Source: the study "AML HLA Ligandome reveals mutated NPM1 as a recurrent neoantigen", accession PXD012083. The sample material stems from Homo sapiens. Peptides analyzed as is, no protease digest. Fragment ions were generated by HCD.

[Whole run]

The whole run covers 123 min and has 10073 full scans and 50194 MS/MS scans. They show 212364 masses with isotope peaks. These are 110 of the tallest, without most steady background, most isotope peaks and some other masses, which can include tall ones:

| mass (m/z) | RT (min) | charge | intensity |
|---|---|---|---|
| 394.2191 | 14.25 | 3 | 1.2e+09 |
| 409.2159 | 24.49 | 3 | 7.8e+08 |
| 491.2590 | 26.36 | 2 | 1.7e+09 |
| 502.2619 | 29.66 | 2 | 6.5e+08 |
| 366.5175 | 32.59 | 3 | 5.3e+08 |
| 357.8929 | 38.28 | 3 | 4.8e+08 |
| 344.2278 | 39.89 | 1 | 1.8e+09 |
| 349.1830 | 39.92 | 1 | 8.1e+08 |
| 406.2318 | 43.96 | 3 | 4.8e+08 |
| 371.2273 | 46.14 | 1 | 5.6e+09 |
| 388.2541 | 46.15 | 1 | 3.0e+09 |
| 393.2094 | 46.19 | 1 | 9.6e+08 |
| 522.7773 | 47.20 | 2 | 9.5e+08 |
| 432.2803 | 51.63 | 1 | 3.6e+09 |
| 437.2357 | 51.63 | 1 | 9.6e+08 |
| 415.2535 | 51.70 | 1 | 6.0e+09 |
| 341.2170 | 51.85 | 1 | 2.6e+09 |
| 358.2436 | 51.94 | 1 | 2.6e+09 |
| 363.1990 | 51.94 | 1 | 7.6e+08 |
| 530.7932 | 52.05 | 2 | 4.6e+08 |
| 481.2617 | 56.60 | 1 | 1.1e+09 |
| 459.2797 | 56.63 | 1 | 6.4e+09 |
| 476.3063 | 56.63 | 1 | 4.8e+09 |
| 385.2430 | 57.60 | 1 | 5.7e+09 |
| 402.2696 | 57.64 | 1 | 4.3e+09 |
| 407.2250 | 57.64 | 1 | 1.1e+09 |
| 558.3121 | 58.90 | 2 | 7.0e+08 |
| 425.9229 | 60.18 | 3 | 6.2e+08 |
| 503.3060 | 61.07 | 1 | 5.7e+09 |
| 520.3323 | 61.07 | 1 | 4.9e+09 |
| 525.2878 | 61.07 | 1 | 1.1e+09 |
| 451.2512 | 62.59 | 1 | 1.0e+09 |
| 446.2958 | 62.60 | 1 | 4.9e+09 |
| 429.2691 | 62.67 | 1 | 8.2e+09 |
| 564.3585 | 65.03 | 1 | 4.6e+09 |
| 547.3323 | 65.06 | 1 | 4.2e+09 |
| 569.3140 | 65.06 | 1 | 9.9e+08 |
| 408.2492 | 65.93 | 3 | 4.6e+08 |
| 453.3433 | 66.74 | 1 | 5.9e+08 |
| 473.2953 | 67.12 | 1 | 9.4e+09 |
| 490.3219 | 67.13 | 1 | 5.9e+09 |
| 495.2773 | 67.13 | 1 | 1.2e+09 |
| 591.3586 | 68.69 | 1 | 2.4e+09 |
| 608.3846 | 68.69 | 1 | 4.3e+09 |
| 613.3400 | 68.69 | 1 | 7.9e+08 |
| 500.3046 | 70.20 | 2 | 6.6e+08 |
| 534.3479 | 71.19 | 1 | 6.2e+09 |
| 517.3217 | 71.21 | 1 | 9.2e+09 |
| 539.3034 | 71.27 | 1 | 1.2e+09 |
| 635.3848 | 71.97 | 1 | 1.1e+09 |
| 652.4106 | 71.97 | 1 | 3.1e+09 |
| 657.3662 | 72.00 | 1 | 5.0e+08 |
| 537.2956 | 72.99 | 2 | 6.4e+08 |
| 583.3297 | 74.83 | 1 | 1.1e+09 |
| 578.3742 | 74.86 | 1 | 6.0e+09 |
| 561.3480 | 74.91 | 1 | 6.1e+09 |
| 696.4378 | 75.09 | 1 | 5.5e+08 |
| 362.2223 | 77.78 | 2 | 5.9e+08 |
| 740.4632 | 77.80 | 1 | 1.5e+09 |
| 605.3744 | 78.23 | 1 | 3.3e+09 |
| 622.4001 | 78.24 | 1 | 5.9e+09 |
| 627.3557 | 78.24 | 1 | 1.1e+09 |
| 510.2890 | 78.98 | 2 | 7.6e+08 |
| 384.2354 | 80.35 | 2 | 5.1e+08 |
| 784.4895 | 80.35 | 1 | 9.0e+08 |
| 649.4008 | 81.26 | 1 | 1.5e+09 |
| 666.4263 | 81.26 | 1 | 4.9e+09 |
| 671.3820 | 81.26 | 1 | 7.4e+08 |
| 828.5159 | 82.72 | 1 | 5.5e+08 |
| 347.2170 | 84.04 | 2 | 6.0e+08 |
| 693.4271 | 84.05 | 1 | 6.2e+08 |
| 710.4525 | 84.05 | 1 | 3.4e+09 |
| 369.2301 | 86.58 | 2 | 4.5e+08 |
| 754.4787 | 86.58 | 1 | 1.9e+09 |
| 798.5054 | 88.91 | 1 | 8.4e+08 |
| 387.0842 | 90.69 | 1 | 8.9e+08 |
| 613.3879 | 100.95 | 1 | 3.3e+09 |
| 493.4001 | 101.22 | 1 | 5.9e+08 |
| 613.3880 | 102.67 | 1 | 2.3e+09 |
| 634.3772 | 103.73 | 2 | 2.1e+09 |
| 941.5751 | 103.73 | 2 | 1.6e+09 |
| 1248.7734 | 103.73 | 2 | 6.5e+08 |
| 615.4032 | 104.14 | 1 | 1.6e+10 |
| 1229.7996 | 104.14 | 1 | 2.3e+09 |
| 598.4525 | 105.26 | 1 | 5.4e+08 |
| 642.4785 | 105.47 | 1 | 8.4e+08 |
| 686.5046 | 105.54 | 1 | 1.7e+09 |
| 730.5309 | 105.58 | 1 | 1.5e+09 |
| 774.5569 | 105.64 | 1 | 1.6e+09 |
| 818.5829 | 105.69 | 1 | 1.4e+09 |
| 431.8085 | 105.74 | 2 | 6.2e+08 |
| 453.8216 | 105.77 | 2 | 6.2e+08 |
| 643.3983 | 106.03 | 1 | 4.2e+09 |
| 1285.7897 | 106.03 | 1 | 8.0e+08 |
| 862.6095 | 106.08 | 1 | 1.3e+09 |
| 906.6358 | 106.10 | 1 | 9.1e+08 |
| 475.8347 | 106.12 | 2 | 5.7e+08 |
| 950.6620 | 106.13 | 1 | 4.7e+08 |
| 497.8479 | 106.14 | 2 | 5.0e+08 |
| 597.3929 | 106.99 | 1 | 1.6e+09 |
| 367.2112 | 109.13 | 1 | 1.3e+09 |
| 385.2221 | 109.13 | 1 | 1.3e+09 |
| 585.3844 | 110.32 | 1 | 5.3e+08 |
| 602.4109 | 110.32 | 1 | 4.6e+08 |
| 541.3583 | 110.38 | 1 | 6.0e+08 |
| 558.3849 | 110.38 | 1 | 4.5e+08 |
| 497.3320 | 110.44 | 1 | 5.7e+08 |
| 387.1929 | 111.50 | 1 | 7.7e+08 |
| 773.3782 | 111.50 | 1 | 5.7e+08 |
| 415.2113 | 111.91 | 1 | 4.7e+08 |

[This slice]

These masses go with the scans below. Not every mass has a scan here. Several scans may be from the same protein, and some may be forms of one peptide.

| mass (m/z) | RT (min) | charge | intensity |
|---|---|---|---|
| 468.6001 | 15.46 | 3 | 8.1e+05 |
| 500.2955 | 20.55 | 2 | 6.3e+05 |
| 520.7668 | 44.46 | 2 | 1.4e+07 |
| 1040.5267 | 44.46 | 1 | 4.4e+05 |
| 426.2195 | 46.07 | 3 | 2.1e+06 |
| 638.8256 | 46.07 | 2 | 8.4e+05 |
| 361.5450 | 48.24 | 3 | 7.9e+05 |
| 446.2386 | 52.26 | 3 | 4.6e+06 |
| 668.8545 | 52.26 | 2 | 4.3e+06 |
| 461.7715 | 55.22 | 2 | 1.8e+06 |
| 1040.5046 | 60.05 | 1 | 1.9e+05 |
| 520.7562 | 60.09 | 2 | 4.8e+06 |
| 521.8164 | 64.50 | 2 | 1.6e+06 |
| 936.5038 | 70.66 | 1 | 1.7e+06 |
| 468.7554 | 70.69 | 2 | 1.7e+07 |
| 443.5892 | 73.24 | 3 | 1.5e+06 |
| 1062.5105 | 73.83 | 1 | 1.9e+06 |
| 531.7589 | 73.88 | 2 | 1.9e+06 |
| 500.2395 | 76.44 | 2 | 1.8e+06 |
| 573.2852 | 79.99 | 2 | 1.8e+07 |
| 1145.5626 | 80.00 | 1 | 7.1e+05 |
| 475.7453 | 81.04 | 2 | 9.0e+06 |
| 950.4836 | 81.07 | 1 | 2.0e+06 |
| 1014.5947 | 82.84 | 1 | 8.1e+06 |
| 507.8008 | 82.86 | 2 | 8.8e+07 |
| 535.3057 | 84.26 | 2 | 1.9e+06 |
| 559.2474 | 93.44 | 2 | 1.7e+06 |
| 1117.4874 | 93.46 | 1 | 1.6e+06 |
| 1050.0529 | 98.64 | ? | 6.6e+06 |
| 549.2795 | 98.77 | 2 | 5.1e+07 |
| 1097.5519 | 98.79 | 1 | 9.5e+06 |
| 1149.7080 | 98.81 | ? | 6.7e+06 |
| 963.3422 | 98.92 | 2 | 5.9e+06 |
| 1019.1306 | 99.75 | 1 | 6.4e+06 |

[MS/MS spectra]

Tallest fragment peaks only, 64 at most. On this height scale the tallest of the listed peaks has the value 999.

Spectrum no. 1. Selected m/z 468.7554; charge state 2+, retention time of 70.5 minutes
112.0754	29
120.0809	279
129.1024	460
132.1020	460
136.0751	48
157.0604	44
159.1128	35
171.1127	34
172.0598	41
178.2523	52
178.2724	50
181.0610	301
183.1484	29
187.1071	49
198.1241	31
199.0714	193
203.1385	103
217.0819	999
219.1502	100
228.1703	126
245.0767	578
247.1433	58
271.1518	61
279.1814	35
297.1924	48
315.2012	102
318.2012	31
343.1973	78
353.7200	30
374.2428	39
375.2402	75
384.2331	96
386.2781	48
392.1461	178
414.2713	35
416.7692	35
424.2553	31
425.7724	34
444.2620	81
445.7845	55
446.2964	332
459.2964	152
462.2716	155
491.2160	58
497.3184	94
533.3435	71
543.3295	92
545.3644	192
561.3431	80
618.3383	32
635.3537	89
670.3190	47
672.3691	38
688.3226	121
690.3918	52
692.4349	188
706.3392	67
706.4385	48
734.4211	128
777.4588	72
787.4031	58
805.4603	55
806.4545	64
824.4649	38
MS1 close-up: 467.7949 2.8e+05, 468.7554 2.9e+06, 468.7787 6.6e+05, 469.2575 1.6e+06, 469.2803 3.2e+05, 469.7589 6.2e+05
ID: DEFVKSVL
Reliability: 99%
Ion assignments:
immonium F	120.08
y1	132.10
internal SV-CO	159.11
internal SV	187.11
a2	217.08
internal FV-CO	219.15
internal VK	228.17
b2	245.08
internal FV	247.14
internal VKS-H2O	297.19
internal VKS	315.20
y3	318.20
internal FVK	375.24
b3	392.15
internal VKSV	414.27
y4	446.30
internal FVKS	462.27
b4	491.22
y5	545.36
b6-H2O	688.32
y6	692.43
b6	706.34
b7-H2O	787.40

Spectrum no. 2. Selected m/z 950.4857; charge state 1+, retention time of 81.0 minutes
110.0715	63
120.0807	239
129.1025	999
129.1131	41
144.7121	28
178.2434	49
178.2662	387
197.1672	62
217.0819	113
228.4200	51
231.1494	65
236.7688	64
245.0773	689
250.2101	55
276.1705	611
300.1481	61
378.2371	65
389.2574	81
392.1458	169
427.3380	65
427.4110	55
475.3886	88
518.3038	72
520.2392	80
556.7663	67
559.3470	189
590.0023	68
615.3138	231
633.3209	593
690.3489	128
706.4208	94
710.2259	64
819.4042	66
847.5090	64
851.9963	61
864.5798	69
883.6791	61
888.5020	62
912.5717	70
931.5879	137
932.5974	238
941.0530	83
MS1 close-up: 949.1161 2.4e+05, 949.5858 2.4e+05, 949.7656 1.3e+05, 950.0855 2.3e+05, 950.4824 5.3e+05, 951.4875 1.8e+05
ID: DEFKIGEL
Reliability: 99%
Ion assignments:
immonium F	120.08
a2	217.08
b2	245.08
internal FKI	389.26
b3	392.15
b4	520.24
y5	559.35
b5-H2O	615.31
b5	633.32
b6	690.35
y6	706.42
b7	819.40

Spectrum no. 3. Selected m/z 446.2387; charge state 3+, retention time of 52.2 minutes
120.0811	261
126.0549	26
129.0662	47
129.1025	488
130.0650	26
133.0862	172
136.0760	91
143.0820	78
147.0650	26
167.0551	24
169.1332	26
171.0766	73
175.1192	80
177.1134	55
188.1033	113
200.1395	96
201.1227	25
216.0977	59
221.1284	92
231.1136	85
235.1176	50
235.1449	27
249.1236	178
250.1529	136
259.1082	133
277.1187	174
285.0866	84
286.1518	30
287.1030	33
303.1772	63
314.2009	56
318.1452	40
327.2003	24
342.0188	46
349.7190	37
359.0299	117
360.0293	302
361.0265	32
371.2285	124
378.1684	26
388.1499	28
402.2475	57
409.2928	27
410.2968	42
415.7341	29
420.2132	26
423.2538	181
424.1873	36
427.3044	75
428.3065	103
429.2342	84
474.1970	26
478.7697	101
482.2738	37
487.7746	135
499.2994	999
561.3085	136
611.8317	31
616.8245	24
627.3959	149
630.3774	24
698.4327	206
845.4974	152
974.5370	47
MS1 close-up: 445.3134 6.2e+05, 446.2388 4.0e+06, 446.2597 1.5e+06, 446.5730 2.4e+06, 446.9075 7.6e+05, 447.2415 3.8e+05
ID: NTFEFAKPVQR
Reliability: 99%
Ion assignments:
immonium F	120.08
y1	175.12
a2	188.10
internal AK	200.14
b2	216.10
internal TF-CO	221.13
internal TF-H2O	231.11
internal TF	249.12
y4++	250.15
internal FE-H2O	259.11
internal FE	277.12
y2-NH3	286.15
y2	303.18
y5++	314.20
y6++	349.72
internal TFE	378.17
y3	402.25
y7++	423.25
internal FEF	424.19
b4-H2O	474.20
y8-H2O++	478.77
y4-NH3	482.27
y8++	487.77
y4	499.30
y9++	561.31
y10++	611.83
y5	627.40
y6	698.43
y7	845.50
y8	974.54

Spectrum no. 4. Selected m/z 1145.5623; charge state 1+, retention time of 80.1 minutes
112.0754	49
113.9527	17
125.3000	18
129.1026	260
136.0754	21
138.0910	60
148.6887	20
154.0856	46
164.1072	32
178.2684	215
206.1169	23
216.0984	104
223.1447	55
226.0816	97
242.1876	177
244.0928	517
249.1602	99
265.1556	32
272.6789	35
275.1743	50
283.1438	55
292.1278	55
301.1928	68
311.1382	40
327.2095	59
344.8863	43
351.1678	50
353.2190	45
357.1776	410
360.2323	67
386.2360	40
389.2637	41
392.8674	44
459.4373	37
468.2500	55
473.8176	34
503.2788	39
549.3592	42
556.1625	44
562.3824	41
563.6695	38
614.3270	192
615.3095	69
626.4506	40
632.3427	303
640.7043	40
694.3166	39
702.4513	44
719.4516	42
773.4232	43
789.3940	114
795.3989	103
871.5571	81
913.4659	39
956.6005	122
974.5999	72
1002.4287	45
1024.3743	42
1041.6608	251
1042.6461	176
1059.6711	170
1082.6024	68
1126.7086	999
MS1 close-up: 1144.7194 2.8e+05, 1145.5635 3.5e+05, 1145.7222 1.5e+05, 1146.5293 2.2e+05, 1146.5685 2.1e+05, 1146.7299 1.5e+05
ID: NELKFYQGF
Reliability: 98%
Ion assignments:
immonium Y	136.08
a2	216.10
b2	244.09
y3	351.17
b3	357.18
b4-NH3	468.25
b5-H2O	614.33
b5-NH3	615.31
b5	632.34
y6	789.39
b6	795.40

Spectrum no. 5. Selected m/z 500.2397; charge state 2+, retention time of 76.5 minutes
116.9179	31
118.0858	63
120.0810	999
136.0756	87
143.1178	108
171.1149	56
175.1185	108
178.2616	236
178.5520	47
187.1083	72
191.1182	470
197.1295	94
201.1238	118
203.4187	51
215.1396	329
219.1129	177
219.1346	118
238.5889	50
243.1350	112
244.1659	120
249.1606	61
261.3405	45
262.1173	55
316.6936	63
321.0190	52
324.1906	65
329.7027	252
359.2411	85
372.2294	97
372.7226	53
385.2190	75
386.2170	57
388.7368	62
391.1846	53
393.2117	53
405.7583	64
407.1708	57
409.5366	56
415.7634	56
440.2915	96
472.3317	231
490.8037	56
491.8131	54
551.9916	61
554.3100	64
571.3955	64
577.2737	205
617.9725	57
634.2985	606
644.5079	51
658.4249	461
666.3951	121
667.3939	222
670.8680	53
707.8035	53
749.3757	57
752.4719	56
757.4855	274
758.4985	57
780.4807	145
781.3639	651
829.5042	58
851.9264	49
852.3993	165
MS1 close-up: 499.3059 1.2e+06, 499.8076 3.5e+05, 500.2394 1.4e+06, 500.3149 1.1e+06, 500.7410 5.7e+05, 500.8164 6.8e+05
ID: FAFGGLCER
Reliability: 99%
Ion assignments:
immonium F	120.08
y1	175.12
a2	191.12
b2	219.11
internal FGG	262.12
y7++	391.18
y3	407.17
y5	577.27
y6	634.30
y7	781.36
y8	852.40

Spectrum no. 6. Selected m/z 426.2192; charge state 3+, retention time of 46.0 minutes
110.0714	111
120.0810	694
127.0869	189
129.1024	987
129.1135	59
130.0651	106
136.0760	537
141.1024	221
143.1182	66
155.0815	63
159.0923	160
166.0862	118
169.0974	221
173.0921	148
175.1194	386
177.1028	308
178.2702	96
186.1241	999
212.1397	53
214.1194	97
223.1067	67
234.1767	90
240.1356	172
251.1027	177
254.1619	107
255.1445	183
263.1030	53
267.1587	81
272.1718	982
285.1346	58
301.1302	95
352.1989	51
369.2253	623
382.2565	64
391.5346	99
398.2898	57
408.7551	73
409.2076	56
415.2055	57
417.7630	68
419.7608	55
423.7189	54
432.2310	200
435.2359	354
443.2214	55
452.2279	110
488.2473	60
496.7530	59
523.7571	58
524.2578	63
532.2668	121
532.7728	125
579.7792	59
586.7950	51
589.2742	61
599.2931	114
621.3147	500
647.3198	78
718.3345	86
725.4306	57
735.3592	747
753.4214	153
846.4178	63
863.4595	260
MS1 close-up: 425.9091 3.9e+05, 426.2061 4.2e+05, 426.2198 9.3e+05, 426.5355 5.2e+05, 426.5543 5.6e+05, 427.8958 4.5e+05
ID: NVAEKNWYPR
Reliability: 99%
Ion assignments:
immonium R	129.11
immonium Y	136.08
immonium W	159.09
y1	175.12
a2	186.12
b2	214.12
y2-H2O	254.16
y2-NH3	255.14
y2	272.17
internal NW	301.13
y6-NH3++	423.72
y6++	432.23
y3	435.24
y7++	496.75
y8-NH3++	523.76
y8-NH3++ isotope	524.26
y8++	532.27
y8++ isotope	532.77
y4	621.31
y5-NH3	718.33
y5	735.36
y6	863.46

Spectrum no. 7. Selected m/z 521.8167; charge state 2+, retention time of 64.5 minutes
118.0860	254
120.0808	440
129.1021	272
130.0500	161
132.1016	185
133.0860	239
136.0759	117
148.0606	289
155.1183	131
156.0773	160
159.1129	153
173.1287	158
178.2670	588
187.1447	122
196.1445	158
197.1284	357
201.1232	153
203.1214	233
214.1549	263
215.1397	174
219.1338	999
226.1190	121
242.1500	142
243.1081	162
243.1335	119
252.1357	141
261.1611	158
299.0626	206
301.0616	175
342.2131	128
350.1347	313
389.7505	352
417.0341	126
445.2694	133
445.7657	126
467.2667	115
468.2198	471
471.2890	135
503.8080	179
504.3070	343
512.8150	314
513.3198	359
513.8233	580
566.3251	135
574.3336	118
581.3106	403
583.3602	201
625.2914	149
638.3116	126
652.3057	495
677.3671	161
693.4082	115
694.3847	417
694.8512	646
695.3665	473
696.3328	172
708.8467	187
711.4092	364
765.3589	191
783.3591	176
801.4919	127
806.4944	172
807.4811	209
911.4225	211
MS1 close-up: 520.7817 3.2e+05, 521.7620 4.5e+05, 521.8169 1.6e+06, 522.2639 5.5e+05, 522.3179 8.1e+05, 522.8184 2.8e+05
ID: QINKNLLTV
Reliability: 85%
Ion assignments:
y1	118.09
y2-H2O	201.12
a2	214.15
y2	219.13
b2	242.15
precursor-H2O++	512.82
precursor-H2O++ isotope	513.32
b6-H2O	693.41
b6-NH3	694.38
b6	711.41
b7-H2O	806.49

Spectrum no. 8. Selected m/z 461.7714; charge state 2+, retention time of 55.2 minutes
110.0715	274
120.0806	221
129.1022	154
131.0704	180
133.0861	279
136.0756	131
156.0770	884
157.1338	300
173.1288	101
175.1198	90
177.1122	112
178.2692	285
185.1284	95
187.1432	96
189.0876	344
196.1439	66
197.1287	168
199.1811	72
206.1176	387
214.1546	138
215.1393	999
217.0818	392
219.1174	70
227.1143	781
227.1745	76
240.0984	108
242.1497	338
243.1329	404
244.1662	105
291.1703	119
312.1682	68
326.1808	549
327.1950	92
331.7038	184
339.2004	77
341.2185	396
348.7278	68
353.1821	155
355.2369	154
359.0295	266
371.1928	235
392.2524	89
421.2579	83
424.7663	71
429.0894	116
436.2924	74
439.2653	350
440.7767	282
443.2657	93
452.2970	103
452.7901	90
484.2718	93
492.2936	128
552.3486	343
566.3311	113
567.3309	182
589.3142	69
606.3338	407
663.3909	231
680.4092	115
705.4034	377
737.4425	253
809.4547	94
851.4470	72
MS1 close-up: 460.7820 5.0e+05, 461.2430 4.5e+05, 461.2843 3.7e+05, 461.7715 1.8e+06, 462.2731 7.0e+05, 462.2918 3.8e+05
ID: LEQLIVAH
Reliability: 99%
Ion assignments:
immonium H	110.07
y1	156.08
a2	215.14
y2	227.11
b2	243.13
y3	326.18
b3-H2O	353.18
b3	371.19
y4-H2O	421.26
y4	439.27
b4	484.27
y5	552.35
y6-NH3	663.39
y6	680.41
y7	809.45

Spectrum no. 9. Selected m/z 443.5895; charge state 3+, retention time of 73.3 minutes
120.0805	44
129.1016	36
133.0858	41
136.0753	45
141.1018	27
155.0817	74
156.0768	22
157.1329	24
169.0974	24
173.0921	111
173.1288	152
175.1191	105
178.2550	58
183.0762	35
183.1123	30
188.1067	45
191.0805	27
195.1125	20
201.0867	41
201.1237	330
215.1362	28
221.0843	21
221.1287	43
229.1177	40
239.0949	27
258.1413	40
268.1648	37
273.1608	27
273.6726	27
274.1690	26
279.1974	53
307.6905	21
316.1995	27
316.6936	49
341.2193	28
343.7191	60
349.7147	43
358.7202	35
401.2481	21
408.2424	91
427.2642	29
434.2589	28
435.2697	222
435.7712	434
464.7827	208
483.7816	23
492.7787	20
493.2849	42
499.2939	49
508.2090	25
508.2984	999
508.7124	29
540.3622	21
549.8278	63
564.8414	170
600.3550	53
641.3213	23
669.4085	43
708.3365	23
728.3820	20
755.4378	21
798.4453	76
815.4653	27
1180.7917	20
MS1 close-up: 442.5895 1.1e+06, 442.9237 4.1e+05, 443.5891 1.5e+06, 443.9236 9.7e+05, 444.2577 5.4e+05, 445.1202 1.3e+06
ID: EAISLEEIRIR
Reliability: 99%
Ion assignments:
a2	173.09
internal IS-CO	173.13
y1	175.12
b2-H2O	183.08
internal IS-H2O	183.11
b2	201.09
internal IS	201.12
y4++	279.20
y5++	343.72
y6++	408.24
y7++	464.78
y8-H2O++	499.29
y8++	508.30
y4-NH3	540.36
y9++	564.84
y10++	600.36
y5-NH3	669.41
y6-NH3	798.45
y6	815.47

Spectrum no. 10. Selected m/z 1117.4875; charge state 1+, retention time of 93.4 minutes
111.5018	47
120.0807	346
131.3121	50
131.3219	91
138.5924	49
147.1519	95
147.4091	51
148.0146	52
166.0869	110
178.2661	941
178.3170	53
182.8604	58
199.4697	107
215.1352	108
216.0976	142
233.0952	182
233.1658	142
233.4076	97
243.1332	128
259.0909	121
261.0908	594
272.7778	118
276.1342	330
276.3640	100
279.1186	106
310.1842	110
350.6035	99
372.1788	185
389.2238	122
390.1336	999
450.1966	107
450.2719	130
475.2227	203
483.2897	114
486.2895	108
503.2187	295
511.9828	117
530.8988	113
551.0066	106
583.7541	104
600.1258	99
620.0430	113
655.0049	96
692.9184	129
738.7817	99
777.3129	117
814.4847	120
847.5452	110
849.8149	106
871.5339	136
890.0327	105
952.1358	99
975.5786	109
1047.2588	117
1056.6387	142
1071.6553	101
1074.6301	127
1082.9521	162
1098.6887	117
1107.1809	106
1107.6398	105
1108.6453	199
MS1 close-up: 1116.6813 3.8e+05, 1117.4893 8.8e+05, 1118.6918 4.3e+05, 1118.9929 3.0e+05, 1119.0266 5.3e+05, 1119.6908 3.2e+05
ID: MEELFQSSF
Reliability: 95%
Ion assignments:
immonium F	120.08
y1	166.09
a2	233.10
b2	261.09
internal EEL	372.18
b3	390.13
y4-H2O	450.20
a4	475.22
b4	503.22

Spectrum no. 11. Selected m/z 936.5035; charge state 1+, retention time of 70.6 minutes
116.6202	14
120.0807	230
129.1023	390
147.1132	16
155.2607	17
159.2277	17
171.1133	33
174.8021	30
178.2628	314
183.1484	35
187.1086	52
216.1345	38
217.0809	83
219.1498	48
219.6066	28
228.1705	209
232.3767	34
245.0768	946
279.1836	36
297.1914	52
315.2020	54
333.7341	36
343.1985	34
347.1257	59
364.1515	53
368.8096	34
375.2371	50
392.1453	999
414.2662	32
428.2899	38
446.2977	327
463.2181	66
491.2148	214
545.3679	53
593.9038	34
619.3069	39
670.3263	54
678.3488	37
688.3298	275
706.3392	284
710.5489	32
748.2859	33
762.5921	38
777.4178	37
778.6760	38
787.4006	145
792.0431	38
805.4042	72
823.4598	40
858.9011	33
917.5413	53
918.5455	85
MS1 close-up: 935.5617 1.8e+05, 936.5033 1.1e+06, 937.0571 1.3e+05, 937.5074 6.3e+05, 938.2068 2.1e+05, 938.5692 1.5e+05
Same neutral mass as scan 1, in a different charge state and at about the same time. Recurring here: that scan's b2, b3, b4, b6, y4 and y5.
ID: DEFVKSVL
Reliability: 99%
Ion assignments:
immonium F	120.08
internal SV	187.11
internal KS	216.13
a2	217.08
internal VK	228.17
b2	245.08
internal VKS-H2O	297.19
internal VKS	315.20
a3	364.15
internal FVK	375.24
b3	392.15
y4-H2O	428.29
y4	446.30
a4	463.22
b4	491.21
y5	545.37
b5	619.31
a6	678.35
b6-H2O	688.33
b6	706.34
a7	777.42
b7-H2O	787.40
b7	805.40

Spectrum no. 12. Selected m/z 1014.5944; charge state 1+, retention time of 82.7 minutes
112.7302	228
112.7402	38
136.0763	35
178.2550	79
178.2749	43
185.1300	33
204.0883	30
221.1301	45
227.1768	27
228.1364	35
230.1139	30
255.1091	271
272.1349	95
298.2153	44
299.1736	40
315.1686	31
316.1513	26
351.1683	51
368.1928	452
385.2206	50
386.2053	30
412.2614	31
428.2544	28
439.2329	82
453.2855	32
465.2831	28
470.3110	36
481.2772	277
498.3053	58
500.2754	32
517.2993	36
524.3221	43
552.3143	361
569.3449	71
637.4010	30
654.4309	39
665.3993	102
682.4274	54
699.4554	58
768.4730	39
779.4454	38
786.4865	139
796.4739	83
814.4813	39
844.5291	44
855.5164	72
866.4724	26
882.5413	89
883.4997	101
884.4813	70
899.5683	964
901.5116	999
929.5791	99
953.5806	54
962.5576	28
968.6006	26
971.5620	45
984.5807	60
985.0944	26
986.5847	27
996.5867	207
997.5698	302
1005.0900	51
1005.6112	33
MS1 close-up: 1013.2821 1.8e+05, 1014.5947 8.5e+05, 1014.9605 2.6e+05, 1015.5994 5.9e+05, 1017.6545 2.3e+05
ID: DRLLALNSL
Reliability: 99%
Ion assignments:
internal LA	185.13
internal LL	227.18
internal LN	228.14
b2	272.13
internal LLA	298.22
internal ALN	299.17
y3-H2O	315.17
b3	385.22
internal ALNS	386.21
y4-H2O	428.25
a4	470.31
b4-NH3	481.28
b4	498.31
y5-NH3	500.28
y5	517.30
b5-NH3	552.31
b5	569.34
a6	654.43
b6-NH3	665.40
b6	682.43
a7	768.47
b7-NH3	779.45
b7	796.47
b8-NH3	866.47
y8-NH3	882.54
b8	883.50
y8	899.57
precursor-H2O	996.59
precursor-NH3	997.57

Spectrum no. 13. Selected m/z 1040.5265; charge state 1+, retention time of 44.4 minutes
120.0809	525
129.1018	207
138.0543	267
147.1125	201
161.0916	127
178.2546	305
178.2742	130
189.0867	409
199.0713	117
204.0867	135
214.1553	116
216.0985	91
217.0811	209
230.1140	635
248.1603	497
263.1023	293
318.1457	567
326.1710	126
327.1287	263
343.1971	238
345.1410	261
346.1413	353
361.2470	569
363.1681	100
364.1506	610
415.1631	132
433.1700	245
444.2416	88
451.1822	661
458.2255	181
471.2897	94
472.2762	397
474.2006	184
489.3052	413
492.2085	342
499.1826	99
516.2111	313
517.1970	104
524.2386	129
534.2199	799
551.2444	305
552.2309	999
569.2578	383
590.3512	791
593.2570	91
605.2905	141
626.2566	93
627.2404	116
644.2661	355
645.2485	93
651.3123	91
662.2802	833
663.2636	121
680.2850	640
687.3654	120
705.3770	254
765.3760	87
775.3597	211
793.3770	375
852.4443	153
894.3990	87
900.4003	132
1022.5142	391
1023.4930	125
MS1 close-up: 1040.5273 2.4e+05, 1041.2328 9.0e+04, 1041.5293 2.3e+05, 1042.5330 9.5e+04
ID: STFDTQITK
Reliability: 99%
Ion assignments:
immonium F	120.08
y1-H2O	129.10
y1	147.11
a2	161.09
b2	189.09
internal DT-H2O	199.07
internal DT	217.08
internal TQ	230.11
y2	248.16
internal FD	263.10
internal DTQ-H2O	327.13
internal TQI	343.20
internal DTQ	345.14
internal TFD-H2O	346.14
y3	361.25
internal TFD	364.15
b4-H2O	433.17
internal TQIT	444.24
b4	451.18
internal DTQI	458.23
y4-H2O	471.29
y4-NH3	472.28
y4	489.31
internal FDTQ	492.21
a5	524.24
b5-H2O	534.22
b5	552.23
y5	590.35
b6-H2O	662.28
b6-NH3	663.26
b6	680.29
y6-H2O	687.37
y6	705.38
a7	765.38
b7-H2O	775.36
b7	793.38
y7	852.44
precursor-H2O	1022.51
precursor-NH3	1023.49

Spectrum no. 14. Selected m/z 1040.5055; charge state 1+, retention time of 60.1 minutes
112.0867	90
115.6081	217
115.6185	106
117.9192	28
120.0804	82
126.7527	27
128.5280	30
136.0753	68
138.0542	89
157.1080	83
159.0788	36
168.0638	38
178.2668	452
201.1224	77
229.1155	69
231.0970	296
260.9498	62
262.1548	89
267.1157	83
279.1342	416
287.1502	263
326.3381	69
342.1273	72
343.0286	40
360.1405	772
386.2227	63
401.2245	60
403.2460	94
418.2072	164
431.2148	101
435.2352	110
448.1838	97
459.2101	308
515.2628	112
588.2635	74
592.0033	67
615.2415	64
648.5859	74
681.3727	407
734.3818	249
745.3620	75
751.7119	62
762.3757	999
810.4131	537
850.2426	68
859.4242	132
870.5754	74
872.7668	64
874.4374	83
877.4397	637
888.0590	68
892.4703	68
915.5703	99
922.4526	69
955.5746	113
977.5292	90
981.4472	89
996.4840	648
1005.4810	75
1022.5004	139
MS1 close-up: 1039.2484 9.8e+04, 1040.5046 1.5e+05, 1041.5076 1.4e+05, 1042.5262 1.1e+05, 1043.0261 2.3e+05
ID: TEEVFRPY
Reliability: 99%
Ion assignments:
immonium R-NH3	112.09
immonium F	120.08
immonium Y	136.08
b2	231.10
y2	279.13
b3	360.14
internal VFR	403.25
a4	431.21
y3	435.24
b4	459.21
b5-H2O	588.26
y5	681.37
a6	734.38
b6	762.38
y6	810.41
b7	859.42
precursor-H2O	1022.50

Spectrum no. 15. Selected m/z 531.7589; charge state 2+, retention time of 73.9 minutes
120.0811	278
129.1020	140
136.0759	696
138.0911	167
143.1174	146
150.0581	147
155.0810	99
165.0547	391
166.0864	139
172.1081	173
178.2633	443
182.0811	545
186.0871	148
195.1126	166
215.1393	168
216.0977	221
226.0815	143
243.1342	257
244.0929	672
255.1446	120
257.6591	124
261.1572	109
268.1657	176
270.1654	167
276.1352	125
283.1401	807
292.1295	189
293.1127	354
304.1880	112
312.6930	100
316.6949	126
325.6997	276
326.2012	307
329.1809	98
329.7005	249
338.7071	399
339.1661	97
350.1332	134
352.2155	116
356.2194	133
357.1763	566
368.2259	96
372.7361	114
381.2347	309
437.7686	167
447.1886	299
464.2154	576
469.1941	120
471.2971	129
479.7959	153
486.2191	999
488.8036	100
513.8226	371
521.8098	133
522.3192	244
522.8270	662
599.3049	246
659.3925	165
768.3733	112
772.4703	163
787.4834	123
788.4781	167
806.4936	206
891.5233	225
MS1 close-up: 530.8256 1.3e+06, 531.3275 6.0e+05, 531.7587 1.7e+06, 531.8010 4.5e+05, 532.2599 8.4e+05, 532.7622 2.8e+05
ID: NELEIPGQY
Reliability: 99%
Ion assignments:
immonium Y	136.08
y1	182.08
a2	216.10
b2-H2O	226.08
b2	244.09
internal IPG	268.17
internal PGQ	283.14
y2-H2O	292.13
y2-NH3	293.11
a3	329.18
b3-H2O	339.17
y3-NH3	350.13
internal LEI	356.22
b3	357.18
y4-NH3	447.19
y4	464.22
b4-NH3	469.19
b4	486.22
b5	599.30

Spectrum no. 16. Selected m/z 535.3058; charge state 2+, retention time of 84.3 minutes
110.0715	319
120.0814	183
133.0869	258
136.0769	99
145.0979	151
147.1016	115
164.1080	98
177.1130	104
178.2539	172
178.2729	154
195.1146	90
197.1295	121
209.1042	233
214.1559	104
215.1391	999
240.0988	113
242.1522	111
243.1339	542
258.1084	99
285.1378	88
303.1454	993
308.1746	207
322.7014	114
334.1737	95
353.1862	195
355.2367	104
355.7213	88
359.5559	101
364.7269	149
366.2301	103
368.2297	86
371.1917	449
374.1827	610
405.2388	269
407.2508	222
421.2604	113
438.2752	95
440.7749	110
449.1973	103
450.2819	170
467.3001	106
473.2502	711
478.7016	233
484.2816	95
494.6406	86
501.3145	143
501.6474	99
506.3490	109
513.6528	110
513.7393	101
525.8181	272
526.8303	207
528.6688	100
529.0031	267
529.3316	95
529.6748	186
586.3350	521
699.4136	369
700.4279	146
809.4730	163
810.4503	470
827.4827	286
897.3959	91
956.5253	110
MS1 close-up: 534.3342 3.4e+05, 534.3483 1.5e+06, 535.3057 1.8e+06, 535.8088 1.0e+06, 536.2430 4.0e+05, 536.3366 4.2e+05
Compared with scan 8, this peptide measures about 147.07 Da heavier. Shared peaks include scan 8's b2, b3 and b4. Shifted by that mass: that scan's y1 to 303.15 (y2 here), y2 to 374.18 (y3 here), y3 to 473.25 (y4 here), y4 to 586.34 (y5 here), y5 to 699.41 (y6 here).
ID: LEQLIVAHF
Reliability: 99%
Ion assignments:
immonium H	110.07
immonium F	120.08
internal AH	209.10
internal QL-CO	214.16
a2	215.14
internal EQ-H2O	240.10
internal QL	242.15
b2	243.13
internal EQ	258.11
y2	303.15
internal VAH	308.17
b3-H2O	353.19
internal QLI	355.24
b3	371.19
y3	374.18
y4	473.25
b4	484.28
y5	586.34
y6	699.41
y7-NH3	810.45
y7	827.48
y8	956.53

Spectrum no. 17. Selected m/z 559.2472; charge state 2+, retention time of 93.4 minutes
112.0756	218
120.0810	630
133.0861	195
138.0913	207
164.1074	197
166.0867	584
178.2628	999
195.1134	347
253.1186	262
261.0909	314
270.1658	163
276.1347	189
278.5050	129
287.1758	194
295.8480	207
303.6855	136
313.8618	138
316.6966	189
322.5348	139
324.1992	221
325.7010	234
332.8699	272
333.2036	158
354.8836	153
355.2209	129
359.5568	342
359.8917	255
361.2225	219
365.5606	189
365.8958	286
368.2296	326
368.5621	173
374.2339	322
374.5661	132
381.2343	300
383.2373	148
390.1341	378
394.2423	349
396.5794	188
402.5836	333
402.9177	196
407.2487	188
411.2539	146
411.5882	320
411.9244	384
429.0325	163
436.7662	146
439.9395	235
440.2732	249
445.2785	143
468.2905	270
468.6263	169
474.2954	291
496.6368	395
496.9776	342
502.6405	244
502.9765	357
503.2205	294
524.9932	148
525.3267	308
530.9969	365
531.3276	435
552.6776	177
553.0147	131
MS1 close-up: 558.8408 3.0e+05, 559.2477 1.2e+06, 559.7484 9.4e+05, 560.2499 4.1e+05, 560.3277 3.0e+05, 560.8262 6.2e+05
Same neutral mass as scan 10, at another charge and at about the same time. The peaks in common include that scan's b2, b3, b4 and y1.
ID: MEELFQSSF
Reliability: 90%
Ion assignments:
immonium F	120.08
y1	166.09
y2	253.12
b2	261.09
b3	390.13
b4	503.22

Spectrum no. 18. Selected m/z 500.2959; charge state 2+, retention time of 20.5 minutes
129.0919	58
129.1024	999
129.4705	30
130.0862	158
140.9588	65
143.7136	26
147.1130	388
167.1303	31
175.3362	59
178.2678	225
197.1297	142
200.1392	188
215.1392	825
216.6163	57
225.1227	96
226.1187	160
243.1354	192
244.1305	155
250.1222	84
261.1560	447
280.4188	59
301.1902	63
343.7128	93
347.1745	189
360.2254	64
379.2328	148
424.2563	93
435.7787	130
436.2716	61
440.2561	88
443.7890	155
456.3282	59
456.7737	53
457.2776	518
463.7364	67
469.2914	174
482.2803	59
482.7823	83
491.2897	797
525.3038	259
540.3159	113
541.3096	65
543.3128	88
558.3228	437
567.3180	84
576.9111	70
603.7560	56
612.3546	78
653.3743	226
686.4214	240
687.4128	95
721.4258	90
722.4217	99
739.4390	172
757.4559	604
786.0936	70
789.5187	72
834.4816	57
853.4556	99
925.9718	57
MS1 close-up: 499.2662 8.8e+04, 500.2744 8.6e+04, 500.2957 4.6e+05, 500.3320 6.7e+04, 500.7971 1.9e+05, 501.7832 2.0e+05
ID: ELAKTPVNK
Reliability: 99%
Ion assignments:
y1-H2O	129.10
y1-NH3	130.09
y1	147.11
internal PV	197.13
internal AK	200.14
a2	215.14
b2-H2O	225.12
b2	243.14
y2-NH3	244.13
y2	261.16
internal AKT	301.19
y6++	343.71
y3	360.23
y7++	379.23
b4-H2O	424.26
y8++	435.78
y4-NH3	440.26
y4	457.28
precursor-H2O++	491.29
b5-H2O	525.30
y5-H2O	540.32
b5	543.31
y5	558.32
y6	686.42
b7-H2O	721.43
b7-NH3	722.42
b7	739.44
y7	757.46

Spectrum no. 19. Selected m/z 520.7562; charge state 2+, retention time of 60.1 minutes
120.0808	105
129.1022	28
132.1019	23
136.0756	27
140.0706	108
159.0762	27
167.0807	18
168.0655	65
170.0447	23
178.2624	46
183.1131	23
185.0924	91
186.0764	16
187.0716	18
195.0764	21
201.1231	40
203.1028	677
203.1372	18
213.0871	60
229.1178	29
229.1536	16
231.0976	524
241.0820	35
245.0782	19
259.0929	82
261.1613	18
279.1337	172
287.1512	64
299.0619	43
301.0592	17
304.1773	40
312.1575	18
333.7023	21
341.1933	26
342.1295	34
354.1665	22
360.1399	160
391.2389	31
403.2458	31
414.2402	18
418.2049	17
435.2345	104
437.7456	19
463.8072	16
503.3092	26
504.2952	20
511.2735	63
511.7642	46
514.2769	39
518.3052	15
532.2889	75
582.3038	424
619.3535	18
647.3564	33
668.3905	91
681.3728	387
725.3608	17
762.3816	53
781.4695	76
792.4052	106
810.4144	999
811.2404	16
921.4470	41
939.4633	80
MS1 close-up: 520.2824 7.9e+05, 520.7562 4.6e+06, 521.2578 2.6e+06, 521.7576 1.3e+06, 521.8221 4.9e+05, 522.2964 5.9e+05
Same neutral mass as scan 14, in a different charge state and at about the same time. Recurring here: scan 14's b2, b3, b6, y2, y3, y5 and y6.
ID: TEEVFRPY
Reliability: 99%
Ion assignments:
immonium F	120.08
immonium Y	136.08
internal EV-CO	201.12
a2	203.10
b2-H2O	213.09
internal EV	229.12
b2	231.10
internal EE-H2O	241.08
internal EE	259.09
y2	279.13
internal FR	304.18
y5++	341.19
b3-H2O	342.13
b3	360.14
internal VFR	403.25
y3-NH3	418.20
y3	435.23
internal EVFR	532.29
y4	582.30
y5	681.37
b6	762.38
y6-H2O	792.41
y6	810.41
y7-H2O	921.45
y7	939.46

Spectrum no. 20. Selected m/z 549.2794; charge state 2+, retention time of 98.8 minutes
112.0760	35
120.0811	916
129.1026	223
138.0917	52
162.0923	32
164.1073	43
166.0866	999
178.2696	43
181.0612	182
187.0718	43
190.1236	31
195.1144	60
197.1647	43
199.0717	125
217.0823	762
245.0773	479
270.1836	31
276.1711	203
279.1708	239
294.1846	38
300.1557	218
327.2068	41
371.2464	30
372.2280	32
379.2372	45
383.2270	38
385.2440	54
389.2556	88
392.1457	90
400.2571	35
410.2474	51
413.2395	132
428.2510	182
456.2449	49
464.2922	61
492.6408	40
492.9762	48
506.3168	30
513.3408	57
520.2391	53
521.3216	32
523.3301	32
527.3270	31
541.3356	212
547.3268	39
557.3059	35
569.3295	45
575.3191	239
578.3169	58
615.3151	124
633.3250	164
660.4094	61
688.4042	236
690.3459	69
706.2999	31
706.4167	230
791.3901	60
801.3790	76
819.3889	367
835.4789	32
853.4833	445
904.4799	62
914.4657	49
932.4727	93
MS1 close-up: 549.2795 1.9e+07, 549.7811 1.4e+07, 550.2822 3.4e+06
Against scan 2, the neutral mass is about 147.07 Da heavier. Shared peaks include that scan's b2, b3, b4, b5, b6 and b7. Shifted by that mass: scan 2's y5 to 706.42 (y6 here), y6 to 853.48 (y7 here).
ID: DEFKIGELF
Reliability: 99%
Ion assignments:
immonium F	120.08
y1	166.09
internal GE	187.07
a2	217.08
b2	245.08
internal FK	276.17
y2	279.17
internal IGE	300.16
internal FKI	389.26
b3	392.15
internal IGEL	413.24
internal KIGE	428.25
b4	520.24
y5	578.32
b5-H2O	615.32
b5	633.33
y6-H2O	688.40
b6	690.35
y6	706.42
a7	791.39
b7-H2O	801.38
b7	819.39
y7-H2O	835.48
y7	853.48
a8	904.48
b8-H2O	914.47
b8	932.47

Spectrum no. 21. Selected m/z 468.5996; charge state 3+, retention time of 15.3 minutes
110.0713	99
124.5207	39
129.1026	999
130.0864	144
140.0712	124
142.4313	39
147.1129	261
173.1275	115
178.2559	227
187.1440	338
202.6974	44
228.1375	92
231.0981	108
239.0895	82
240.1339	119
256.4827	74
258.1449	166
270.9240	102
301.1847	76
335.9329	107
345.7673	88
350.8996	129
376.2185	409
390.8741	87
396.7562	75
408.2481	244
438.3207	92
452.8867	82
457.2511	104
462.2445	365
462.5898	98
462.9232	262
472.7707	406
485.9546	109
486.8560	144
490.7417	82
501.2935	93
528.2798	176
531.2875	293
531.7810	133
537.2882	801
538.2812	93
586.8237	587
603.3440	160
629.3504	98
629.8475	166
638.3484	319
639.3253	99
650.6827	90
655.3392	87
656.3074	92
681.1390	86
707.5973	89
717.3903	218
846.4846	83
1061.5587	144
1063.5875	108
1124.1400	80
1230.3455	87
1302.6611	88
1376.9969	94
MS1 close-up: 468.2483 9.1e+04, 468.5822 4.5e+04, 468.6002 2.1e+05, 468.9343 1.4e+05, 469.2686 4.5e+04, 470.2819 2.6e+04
ID: KTLSEKNNITQK
Reliability: 99%
Ion assignments:
y1-H2O	129.10
y1-NH3	130.09
y1	147.11
y2-NH3	258.14
y3	376.22
precursor-NH3+++	462.92
y9++	531.29
y5	603.34
b11++	629.35
y11++	638.35
y6	717.39
y9	1061.56

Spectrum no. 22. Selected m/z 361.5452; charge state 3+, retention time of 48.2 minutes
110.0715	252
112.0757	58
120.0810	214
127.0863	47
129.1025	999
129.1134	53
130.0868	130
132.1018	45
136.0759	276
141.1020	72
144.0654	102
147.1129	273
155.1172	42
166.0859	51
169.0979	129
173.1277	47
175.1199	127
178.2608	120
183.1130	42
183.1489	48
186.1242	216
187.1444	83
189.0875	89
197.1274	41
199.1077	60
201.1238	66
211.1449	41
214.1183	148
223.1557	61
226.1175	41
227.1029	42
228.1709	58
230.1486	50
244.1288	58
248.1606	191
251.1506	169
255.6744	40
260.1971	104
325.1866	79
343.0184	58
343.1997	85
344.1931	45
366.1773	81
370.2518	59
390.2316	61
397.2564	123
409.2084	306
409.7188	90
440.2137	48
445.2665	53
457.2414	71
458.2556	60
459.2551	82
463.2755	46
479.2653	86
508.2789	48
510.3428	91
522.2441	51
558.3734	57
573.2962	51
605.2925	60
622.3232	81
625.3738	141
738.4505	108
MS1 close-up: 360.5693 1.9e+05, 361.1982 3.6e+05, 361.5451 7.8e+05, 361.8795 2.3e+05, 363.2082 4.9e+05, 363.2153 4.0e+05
ID: DTKLDLHLK
Reliability: 99%
Ion assignments:
immonium H	110.07
y1-H2O	129.10
y1-NH3	130.09
y1	147.11
a2	189.09
y4++	255.67
y2	260.20
internal DLH	366.18
y3	397.26
b4	458.26
internal LDLH	479.27
y4	510.34
b5	573.30
y5	625.37
y6	738.45

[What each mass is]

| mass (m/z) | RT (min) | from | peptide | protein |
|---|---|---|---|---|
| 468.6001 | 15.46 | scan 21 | KTLSEKNNITQK | PRKDC |
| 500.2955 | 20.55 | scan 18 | ELAKTPVNK | PRKDC |
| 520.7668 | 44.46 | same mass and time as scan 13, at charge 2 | STFDTQITK | PRKDC |
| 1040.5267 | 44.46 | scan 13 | STFDTQITK | PRKDC |
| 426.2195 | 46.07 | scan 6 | NVAEKNWYPR | PRKDC |
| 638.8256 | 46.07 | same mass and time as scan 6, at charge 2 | NVAEKNWYPR | PRKDC |
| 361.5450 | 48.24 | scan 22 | DTKLDLHLK | PRKDC |
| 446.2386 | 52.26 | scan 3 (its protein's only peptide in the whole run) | NTFEFAKPVQR | GALNT6 (rests on one peptide) |
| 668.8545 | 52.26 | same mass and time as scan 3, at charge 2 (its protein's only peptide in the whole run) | NTFEFAKPVQR | GALNT6 (rests on one peptide) |
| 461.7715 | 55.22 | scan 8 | LEQLIVAH | PRKDC |
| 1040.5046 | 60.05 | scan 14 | TEEVFRPY | PRKDC |
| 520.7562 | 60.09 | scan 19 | TEEVFRPY | PRKDC |
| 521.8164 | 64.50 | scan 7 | QINKNLLTV | PRKDC |
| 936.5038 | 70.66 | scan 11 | DEFVKSVL | PRKDC |
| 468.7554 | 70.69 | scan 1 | DEFVKSVL | PRKDC |
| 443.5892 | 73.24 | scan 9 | EAISLEEIRIR | PRKDC |
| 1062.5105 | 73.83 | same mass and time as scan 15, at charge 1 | NELEIPGQY | PRKDC |
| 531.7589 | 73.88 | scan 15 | NELEIPGQY | PRKDC |
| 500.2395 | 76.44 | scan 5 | FAFGGLCER | PRKDC |
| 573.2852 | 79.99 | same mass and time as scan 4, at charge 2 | NELKFYQGF | PRKDC |
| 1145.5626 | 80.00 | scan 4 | NELKFYQGF | PRKDC |
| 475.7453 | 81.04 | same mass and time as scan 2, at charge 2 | DEFKIGEL | PRKDC |
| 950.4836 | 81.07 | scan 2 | DEFKIGEL | PRKDC |
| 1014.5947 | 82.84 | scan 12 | DRLLALNSL | PRKDC |
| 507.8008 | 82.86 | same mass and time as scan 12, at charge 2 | DRLLALNSL | PRKDC |
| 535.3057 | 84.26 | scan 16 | LEQLIVAHF | PRKDC |
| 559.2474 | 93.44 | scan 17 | MEELFQSSF | PRKDC |
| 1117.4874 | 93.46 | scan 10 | MEELFQSSF | PRKDC |
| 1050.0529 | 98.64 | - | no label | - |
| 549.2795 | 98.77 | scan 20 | DEFKIGELF | PRKDC |
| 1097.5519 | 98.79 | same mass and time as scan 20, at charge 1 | DEFKIGELF | PRKDC |
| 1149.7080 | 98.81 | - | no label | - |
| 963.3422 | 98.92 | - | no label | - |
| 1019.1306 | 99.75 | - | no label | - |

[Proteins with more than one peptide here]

- Scans 1, 2, 4, 5, 6, 7, 8, 9, 10, 11, 12, 13, 14, 15, 16, 17, 18, 19, 20, 21 and 22: 18 peptides of DNA-dependent protein kinase catalytic subunit (PRKDC, P78527). These scans cover residues 145-153, 566-573, 844-854, 865-873, 1519-1527, 1681-1689, 1714-1722, 1774-1782, 1861-1869, 1957-1965, 2153-2160, 2537-2545, 2824-2835, 3595-3603, 3697-3705 and 4032-4041 of its 4128 residues.